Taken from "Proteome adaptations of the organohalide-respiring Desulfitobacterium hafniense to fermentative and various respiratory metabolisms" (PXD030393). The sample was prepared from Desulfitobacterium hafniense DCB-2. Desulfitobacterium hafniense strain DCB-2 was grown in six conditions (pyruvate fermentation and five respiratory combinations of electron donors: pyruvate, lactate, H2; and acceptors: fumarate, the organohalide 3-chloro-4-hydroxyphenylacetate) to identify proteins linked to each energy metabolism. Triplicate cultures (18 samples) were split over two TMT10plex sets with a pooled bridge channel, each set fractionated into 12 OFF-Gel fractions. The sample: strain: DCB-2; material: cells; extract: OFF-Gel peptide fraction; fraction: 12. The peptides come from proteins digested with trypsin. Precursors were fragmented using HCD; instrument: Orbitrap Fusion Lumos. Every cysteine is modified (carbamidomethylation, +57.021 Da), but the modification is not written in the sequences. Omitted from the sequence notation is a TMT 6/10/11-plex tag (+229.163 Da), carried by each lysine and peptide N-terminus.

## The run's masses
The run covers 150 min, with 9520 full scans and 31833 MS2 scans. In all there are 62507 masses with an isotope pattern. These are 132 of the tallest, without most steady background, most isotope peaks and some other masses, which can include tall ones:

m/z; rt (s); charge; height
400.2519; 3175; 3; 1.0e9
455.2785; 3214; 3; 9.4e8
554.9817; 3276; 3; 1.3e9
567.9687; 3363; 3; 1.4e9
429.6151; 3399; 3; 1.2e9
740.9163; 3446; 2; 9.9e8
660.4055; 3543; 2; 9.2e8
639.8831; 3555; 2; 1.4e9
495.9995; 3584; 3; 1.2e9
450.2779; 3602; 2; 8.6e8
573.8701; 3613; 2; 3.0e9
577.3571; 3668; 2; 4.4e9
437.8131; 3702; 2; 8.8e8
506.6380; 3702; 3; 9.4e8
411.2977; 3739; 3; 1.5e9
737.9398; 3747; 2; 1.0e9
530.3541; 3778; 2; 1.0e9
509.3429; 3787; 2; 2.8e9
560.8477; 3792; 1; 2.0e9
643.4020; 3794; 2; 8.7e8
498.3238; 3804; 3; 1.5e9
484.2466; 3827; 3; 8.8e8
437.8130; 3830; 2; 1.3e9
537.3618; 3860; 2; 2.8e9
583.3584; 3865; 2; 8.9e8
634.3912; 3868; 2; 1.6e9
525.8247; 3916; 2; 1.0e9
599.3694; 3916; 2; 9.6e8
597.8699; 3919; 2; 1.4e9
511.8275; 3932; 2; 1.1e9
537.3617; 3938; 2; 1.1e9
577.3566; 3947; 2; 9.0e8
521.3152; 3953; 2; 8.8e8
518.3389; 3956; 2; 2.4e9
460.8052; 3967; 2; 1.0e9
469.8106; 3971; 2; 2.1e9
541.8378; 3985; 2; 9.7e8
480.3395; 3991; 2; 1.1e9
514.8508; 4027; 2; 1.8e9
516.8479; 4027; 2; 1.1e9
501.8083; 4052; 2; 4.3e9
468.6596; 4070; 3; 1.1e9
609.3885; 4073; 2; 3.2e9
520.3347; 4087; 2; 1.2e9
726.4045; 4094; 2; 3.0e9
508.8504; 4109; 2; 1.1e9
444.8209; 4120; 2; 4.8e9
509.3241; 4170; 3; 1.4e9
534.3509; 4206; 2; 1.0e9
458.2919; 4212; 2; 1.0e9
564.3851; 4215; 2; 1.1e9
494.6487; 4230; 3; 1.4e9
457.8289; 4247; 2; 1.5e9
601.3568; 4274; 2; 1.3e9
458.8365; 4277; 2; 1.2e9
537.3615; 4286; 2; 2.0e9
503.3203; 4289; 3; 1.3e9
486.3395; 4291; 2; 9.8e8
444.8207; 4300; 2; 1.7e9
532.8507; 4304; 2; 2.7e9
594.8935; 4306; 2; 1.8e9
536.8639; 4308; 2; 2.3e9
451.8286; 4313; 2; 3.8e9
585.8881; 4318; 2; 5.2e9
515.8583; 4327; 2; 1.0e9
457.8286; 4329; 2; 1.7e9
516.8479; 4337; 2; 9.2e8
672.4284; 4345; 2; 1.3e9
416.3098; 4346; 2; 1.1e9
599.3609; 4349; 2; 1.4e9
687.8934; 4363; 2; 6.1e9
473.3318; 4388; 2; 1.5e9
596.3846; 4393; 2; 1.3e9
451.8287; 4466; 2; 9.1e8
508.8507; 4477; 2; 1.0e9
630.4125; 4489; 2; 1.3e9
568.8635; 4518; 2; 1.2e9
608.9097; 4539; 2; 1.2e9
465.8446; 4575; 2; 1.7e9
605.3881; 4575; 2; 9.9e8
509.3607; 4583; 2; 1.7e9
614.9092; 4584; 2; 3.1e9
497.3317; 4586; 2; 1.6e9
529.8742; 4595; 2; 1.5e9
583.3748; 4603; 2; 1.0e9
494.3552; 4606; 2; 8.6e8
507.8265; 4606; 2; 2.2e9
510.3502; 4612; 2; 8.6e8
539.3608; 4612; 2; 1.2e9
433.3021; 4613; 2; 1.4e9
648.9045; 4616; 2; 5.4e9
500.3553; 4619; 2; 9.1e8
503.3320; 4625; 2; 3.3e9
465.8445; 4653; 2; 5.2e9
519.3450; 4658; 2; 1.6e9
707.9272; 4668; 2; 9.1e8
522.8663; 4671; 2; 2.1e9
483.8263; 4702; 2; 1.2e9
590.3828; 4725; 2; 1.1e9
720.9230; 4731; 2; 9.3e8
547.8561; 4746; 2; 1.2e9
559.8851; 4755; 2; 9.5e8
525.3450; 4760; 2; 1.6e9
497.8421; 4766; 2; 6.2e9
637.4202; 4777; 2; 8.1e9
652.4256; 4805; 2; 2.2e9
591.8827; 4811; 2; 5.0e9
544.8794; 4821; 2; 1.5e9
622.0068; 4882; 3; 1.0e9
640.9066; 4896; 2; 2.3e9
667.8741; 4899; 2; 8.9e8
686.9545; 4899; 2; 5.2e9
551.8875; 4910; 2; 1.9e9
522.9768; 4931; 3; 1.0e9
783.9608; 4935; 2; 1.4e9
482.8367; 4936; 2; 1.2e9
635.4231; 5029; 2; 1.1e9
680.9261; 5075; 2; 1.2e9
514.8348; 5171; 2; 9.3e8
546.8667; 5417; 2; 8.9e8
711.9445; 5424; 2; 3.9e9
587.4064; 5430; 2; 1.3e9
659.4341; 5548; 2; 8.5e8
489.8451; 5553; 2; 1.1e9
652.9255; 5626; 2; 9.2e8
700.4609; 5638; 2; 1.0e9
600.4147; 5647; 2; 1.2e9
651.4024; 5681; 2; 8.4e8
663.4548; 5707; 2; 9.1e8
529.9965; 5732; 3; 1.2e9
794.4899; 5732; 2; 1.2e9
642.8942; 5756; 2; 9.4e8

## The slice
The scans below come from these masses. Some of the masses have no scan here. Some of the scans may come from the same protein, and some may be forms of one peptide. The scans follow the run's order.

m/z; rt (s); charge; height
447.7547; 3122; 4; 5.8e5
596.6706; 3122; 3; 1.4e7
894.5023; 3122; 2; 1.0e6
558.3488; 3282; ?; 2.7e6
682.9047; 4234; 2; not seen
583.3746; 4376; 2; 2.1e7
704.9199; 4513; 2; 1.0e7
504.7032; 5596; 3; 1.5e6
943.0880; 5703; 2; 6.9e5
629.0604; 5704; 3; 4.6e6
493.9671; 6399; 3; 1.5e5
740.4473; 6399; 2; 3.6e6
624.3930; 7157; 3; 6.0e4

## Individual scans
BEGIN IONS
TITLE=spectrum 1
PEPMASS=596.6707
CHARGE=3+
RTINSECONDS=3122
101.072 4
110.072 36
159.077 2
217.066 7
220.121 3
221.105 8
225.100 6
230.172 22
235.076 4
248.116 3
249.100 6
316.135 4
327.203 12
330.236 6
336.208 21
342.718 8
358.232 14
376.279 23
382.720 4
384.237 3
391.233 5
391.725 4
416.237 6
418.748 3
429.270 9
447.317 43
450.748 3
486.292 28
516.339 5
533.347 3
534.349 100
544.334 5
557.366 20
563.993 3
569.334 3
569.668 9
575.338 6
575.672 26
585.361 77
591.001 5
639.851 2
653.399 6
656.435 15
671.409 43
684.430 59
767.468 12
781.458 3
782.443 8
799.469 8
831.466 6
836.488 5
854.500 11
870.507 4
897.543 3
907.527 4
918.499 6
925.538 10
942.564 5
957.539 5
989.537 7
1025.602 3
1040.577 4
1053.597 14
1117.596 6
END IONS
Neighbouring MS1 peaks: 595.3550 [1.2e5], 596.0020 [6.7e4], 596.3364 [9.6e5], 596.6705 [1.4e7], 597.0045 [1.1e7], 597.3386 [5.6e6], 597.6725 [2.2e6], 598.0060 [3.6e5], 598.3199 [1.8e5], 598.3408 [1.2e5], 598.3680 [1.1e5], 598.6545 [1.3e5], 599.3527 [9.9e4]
Fragment ions:
101.072: Imm-Q
110.072: Imm-H
159.077: int(SA)
217.066: int(M(ox)S-H2O)
225.100: int(HS)
230.172: tag ion
235.076: int(M(ox)S)
327.203: y4-H2O²⁺
330.236: a1
336.208: y4²⁺
358.232: b1
376.279: y1
391.233: y5-H2O²⁺
391.725: y5-NH3²⁺
429.270: b2
447.317: y2
486.292: b3
516.339: y3-H2O
534.349: y3
557.366: a4
575.338: precursor-CH4SO³⁺
585.361: b4
591.001: precursor-NH3³⁺
653.399: y4-H2O
656.435: a5
671.409: y4
684.430: b5
767.468: b6-CH4SO
781.458: y5-H2O
782.443: y5-NH3
799.469: y5
831.466: b6
854.500: b7-CH4SO
870.507: y6
918.499: b7
925.538: b8-CH4SO
957.539: y7
989.537: b8
1040.577: y8-CH4SO
1053.597: b9-CH4SO
1117.596: b9
Best hit: QAGVVM(ox)SAQHSAK
Conf.: 99%
From: DNA ligase (ligA, B8FP44)

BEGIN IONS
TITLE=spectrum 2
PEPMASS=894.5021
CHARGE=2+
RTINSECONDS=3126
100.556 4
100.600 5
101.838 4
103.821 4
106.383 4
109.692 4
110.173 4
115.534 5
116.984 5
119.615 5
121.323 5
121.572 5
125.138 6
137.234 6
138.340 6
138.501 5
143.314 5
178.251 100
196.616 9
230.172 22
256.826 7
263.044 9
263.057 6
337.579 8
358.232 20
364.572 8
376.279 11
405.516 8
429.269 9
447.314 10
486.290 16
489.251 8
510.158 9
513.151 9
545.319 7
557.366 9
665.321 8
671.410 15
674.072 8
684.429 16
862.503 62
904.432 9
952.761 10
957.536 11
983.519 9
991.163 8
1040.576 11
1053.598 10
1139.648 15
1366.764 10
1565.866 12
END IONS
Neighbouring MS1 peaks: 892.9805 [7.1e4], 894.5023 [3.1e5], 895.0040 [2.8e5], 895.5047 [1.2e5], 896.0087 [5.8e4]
Same neutral mass as scan 1, at another charge and at about the same time. The peaks in common include scan 1's b1, b2, b3, b5, y1, y2, y4 and y7.
Fragment ions:
230.172: tag ion
358.232: b1
376.279: y1
429.269: b2
447.314: y2
486.290: b3
671.410: y4
684.429: b5
862.503: precursor-CH4SO²⁺
957.536: y7
1040.576: y8-CH4SO
1053.598: b9-CH4SO
1139.648: y9-CH4SO
Best hit: QAGVVM(ox)SAQHSAK
Conf.: 99%
From: DNA ligase (ligA, B8FP44)

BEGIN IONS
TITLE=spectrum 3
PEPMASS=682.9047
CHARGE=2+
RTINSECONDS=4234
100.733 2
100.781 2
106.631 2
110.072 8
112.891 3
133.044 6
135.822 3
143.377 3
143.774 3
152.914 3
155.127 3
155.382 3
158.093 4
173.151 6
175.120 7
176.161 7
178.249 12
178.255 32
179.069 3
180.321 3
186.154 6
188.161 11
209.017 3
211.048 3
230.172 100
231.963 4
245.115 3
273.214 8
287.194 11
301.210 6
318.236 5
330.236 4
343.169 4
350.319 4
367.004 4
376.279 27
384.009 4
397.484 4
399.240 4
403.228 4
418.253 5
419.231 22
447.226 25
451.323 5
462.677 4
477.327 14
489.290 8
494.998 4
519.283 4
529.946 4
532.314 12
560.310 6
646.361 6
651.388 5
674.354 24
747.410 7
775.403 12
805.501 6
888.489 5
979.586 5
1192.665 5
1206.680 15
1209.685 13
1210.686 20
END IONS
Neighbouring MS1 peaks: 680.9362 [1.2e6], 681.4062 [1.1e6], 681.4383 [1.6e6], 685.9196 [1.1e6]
Fragment ions:
133.044: Imm-C(cam)
230.172: tag ion
287.194: b1
376.279: y1
419.231: a2
447.226: b2
477.327: y2
532.314: a3
560.310: b3
646.361: a4
674.354: b4
747.410: a5
775.403: b5
805.501: y5
888.489: b6
Best hit: GCINTLTK
Conf.: 99%
From: Anaerobic dimethyl sulfoxide reductase, A subunit, DmsA/YnfE family (Dhaf_0127, B8FZB3)

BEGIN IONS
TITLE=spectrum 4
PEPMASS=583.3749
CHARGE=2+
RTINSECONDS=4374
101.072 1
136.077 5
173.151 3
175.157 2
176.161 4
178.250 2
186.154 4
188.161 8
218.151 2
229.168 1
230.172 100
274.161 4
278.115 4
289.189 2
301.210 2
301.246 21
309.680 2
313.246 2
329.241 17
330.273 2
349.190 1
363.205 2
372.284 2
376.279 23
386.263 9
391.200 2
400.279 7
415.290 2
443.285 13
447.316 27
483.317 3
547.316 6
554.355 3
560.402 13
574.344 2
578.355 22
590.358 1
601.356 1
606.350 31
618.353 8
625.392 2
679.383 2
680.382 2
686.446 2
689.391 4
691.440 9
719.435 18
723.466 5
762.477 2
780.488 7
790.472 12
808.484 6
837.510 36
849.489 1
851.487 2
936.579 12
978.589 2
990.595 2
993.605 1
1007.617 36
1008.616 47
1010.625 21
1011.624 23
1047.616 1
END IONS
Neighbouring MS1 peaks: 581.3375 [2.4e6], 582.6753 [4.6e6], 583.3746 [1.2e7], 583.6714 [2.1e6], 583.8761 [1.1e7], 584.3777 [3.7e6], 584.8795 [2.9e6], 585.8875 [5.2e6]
Fragment ions:
136.077: Imm-Y
230.172: tag ion
278.115: int(GGY)
301.246: a1
329.241: b1
376.279: y1
386.263: b2
391.200: int(GGYI)
415.290: a3
443.285: b3
447.316: y2
560.402: y3
578.355: a4
606.350: b4
691.440: a5
719.435: b5
723.466: y4
762.477: a6
780.488: y5
790.472: b6
837.510: y6
Best hit: VGGYIAK
Conf.: 99%
From: DNA ligase (ligA, B8FP44)

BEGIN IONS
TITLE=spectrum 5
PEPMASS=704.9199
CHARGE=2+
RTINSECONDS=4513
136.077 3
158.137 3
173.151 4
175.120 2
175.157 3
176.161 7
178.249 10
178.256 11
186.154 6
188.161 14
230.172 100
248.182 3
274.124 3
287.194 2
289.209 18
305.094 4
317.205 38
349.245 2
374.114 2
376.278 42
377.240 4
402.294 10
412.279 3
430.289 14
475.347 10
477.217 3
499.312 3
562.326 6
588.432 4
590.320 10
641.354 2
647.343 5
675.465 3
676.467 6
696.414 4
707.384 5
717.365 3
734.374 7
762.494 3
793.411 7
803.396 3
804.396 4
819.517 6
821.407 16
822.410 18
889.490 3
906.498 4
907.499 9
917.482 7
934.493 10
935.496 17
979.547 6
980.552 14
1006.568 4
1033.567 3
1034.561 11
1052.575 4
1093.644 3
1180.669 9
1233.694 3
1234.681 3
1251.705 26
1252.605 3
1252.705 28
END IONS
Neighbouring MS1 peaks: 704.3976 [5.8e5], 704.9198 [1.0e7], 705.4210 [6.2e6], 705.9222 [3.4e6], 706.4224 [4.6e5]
Fragment ions:
230.172: tag ion
289.209: a1
305.094: int(CGS)
317.205: b1
376.278: y1
402.294: a2
412.279: b2-H2O
430.289: b2
475.347: y2
562.326: a3
588.432: y3
590.320: b3
647.343: b4
675.465: y4
734.374: b5
762.494: y5
793.411: a6
803.396: b6-H2O
819.517: y6
821.407: b6
906.498: a7
934.493: b7
979.547: y7
1033.567: b8
Best hit: SICGSSLVK
Conf.: 99%
From: Arginine biosynthesis bifunctional protein ArgJ (argJ, B8FWU8)

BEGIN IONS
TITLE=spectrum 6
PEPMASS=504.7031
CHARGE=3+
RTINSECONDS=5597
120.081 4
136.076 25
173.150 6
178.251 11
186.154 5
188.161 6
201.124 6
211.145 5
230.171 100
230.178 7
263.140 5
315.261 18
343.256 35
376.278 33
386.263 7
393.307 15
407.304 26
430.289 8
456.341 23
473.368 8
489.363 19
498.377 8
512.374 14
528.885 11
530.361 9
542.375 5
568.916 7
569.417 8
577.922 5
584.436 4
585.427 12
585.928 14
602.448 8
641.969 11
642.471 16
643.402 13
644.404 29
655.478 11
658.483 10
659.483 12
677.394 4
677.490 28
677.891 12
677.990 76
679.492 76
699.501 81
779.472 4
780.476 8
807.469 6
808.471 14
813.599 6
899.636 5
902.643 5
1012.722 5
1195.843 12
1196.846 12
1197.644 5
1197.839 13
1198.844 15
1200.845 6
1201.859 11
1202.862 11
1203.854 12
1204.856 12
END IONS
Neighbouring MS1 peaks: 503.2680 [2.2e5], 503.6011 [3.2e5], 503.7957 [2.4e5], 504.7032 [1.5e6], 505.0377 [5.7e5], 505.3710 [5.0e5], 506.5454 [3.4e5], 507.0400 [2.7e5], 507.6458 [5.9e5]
Fragment ions:
230.171: tag ion
315.261: a1
343.256: b1
376.278: y1
407.304: b3²⁺
456.341: b2
489.363: y2
512.374: b5²⁺
528.885: y5²⁺
568.916: b6²⁺
569.417: b6²⁺ 13C
584.436: y3-H2O
585.427: y6²⁺
585.928: y6²⁺ 13C
602.448: y3
699.501: y4
813.599: b3
Best hit: LLKPLIK
Conf.: 99%
From: pPIWI-RE three-gene island domain-containing protein (Dhaf_0646, B8FVS5)

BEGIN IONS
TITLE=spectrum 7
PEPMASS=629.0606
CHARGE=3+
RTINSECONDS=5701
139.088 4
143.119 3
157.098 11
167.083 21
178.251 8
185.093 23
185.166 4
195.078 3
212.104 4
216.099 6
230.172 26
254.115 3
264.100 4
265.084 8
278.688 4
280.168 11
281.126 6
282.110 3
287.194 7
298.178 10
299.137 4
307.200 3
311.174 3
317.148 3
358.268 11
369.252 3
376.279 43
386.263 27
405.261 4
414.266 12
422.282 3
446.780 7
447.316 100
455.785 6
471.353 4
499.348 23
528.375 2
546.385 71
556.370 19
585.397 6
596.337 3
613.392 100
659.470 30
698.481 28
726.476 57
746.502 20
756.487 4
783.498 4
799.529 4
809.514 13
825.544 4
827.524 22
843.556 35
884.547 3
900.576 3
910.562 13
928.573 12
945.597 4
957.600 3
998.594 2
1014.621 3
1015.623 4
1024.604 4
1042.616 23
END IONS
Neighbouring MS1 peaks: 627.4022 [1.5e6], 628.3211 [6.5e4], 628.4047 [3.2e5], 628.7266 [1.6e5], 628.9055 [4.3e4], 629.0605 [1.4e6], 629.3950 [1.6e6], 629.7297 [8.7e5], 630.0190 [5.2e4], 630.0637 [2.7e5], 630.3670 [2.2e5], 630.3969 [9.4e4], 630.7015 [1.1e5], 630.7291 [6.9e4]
Fragment ions:
157.098: int(PS-CO)
167.083: int(PS-H2O)
185.093: int(PS)
212.104: int(NP)
216.099: int(TN)
230.172: tag ion
280.168: int(PSL-H2O)
281.126: int(NPS-H2O)
287.194: b1
298.178: int(PSL)
299.137: int(NPS)
317.148: int(TTN)
358.268: a2
376.279: y1
386.263: b2
422.282: y6²⁺
447.316: y2
471.353: a3
499.348: b3
528.375: y3-H2O
546.385: y3
556.370: b4
585.397: a5
613.392: b5
659.470: y4
698.481: a6
726.476: b6
746.502: y5
799.529: a7
809.514: b7-H2O
825.544: y6-H2O
827.524: b7
843.556: y6
900.576: a8
910.562: b8-H2O
928.573: b8
957.600: y7
1014.621: a9
1015.623: a9 13C
1024.604: b9-H2O
1042.616: b9
Best hit: GVIGGITTNPSLVAK
Conf.: 99%
From: Probable transaldolase (tal, B8FZ81)

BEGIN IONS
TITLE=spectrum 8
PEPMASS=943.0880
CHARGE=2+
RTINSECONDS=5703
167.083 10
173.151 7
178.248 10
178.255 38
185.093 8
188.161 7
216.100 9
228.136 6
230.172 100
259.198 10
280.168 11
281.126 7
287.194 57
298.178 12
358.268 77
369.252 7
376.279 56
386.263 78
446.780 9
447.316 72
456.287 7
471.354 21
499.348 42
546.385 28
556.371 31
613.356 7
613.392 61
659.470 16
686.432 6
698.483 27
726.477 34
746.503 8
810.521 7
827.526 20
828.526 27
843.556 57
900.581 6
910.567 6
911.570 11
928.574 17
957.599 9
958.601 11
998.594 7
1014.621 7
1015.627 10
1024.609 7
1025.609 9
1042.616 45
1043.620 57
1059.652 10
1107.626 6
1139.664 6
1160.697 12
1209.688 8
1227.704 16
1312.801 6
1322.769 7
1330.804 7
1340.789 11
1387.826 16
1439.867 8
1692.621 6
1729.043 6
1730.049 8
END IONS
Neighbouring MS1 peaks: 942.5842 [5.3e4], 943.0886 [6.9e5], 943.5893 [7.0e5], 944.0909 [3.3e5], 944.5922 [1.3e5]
The same neutral mass as scan 7, in a different charge state and at about the same time. The peaks in common include that scan's b9, y1, y2, y3, y4, y5, y6 and y7.
Fragment ions:
167.083: int(PS-H2O)
185.093: int(PS)
216.100: int(TN)
228.136: int(IGG)
230.172: tag ion
259.198: a1
280.168: int(PSL-H2O)
287.194: b1
298.178: int(PSL)
358.268: a2
376.279: y1
386.263: b2
447.316: y2
471.354: a3
499.348: b3
546.385: y3
556.371: b4
613.392: b5
659.470: y4
698.483: a6
726.477: b6
746.503: y5
827.526: b7
843.556: y6
900.581: a8
910.567: b8-H2O
928.574: b8
957.599: y7
1014.621: a9
1024.609: b9-H2O
1025.609: b9-H2O 13C
1042.616: b9
1043.620: b9 13C
1139.664: b10
1209.688: b11-NH3
1322.769: b12-NH3
Best hit: GVIGGITTNPSLVAK
Conf.: 99%
From: Probable transaldolase (tal, B8FZ81)

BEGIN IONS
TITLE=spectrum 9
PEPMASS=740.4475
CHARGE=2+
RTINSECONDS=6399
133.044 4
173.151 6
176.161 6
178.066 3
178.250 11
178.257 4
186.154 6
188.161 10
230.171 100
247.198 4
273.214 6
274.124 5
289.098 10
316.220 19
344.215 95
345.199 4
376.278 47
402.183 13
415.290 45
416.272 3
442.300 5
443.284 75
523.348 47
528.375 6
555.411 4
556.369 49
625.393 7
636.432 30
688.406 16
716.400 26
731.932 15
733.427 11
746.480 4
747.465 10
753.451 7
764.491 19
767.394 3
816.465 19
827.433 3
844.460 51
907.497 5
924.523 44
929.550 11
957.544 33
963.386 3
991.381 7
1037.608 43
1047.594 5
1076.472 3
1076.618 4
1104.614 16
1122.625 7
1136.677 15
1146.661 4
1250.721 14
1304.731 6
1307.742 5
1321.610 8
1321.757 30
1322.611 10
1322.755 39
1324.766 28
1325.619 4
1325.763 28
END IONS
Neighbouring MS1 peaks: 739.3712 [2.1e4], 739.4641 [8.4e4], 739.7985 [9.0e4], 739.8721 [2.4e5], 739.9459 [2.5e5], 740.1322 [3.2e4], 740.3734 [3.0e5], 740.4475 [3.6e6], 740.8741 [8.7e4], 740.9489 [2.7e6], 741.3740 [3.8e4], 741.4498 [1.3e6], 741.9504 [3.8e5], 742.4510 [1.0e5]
Fragment ions:
133.044: Imm-C(cam)
230.171: tag ion
274.124: int(LC)
289.098: int(CQ)
316.220: a1
344.215: b1
376.278: y1
402.183: int(LCQ)
415.290: a2
443.284: b2
523.348: y2
528.375: a3
556.369: b3
636.432: y3
688.406: a4
716.400: b4
731.932: precursor-NH3²⁺
746.480: y4-H2O
747.465: y4-NH3
764.491: y4
816.465: a5
827.433: b5-NH3
844.460: b5
907.497: y5-NH3
924.523: y5
929.550: a6
957.544: b6
1037.608: y6
1076.618: a7
1104.614: b7
1136.677: y7
Best hit: NVLCQLFK
Conf.: 99%
From: Probable transaldolase (tal, B8FZ81)

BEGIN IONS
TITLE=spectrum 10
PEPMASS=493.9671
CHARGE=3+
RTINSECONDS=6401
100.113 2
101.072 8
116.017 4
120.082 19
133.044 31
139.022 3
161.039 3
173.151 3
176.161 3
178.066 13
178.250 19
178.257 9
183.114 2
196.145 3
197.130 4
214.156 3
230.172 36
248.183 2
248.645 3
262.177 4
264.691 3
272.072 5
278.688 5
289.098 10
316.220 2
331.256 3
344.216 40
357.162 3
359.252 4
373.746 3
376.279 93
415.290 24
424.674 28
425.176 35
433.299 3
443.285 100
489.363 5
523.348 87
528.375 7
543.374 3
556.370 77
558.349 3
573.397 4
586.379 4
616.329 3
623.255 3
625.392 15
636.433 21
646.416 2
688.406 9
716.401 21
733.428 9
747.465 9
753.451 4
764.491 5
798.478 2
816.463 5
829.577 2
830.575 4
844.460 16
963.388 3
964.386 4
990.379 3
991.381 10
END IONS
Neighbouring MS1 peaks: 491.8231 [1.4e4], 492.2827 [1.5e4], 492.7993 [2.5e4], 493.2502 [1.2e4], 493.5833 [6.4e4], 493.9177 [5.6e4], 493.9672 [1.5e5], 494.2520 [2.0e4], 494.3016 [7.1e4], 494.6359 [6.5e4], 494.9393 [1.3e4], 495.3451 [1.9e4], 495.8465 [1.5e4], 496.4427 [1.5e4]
The same neutral mass as scan 9, at another charge and at about the same time. Recurring here: scan 9's b2, b3, b4, b5, y1, y2, y3 and y4.
Fragment ions:
101.072: Imm-Q
120.082: Imm-F
133.044: Imm-C(cam)
230.172: tag ion
262.177: y2²⁺
289.098: int(CQ)
316.220: a1
344.216: b1
359.252: y1-NH3
376.279: y1
415.290: a2
443.285: b2
523.348: y2
528.375: a3
556.370: b3
636.433: y3
688.406: a4
716.401: b4
747.465: y4-NH3
764.491: y4
816.463: a5
844.460: b5
Best hit: NVLCQLFK
Conf.: 99%
From: Probable transaldolase (tal, B8FZ81)

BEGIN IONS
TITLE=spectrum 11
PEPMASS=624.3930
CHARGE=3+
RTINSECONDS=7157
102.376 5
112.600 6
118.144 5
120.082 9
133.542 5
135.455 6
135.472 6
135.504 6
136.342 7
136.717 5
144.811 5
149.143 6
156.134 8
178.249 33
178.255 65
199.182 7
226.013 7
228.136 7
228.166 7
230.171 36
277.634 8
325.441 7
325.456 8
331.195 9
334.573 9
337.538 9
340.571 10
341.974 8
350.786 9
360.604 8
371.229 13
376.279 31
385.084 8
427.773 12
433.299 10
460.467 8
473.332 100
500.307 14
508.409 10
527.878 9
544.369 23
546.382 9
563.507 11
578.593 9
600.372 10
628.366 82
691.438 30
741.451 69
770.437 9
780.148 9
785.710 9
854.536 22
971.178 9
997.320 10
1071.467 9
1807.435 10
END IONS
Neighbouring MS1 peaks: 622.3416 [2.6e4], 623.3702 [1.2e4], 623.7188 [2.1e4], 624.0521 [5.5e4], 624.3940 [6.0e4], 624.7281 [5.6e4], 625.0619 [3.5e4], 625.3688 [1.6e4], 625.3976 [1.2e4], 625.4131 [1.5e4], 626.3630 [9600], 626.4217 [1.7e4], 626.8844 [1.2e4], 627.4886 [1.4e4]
Fragment ions:
120.082: Imm-F
228.136: int(LN)
230.171: tag ion
376.279: y1
473.332: y2
500.307: b4
544.369: y3
600.372: a5
628.366: b5
691.438: y4
741.451: b6
854.536: b7
Best hit: AAAGQLLLNVFAPK
Conf.: 99%
From: Efflux transporter, RND family, MFP subunit (Dhaf_4678, B8FXS4)

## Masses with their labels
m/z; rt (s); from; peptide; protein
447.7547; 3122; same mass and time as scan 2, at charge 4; QAGVVM(ox)SAQHSAK; ligA
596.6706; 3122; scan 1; QAGVVM(ox)SAQHSAK; ligA
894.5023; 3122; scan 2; QAGVVM(ox)SAQHSAK; ligA
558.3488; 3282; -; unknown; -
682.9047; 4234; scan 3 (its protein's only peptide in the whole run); GCINTLTK; Anaerobic dimethyl sulfoxide reductase, A subunit, DmsA/YnfE family (B8FZB3) (rests on one peptide)
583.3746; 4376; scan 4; VGGYIAK; ligA
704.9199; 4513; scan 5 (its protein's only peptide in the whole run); SICGSSLVK; argJ (rests on one peptide)
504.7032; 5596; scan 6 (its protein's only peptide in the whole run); LLKPLIK; pPIWI-RE three-gene island domain-containing protein (B8FVS5) (rests on one peptide)
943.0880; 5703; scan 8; GVIGGITTNPSLVAK; tal
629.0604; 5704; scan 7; GVIGGITTNPSLVAK; tal
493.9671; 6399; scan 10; NVLCQLFK; tal
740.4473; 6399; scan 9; NVLCQLFK; tal
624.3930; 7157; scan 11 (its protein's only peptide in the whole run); AAAGQLLLNVFAPK; Efflux transporter, RND family, MFP subunit (B8FXS4) (rests on one peptide)

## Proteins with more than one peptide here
- Scans 1, 2 and 4: 2 peptides of DNA ligase (ligA, B8FP44). These scans cover residues 62-68 and 571-583 of its 659 residues.
- Scans 7, 8, 9 and 10: 2 peptides of Probable transaldolase (tal, B8FZ81). These scans cover residues 20-34 and 187-194 of its 213 residues.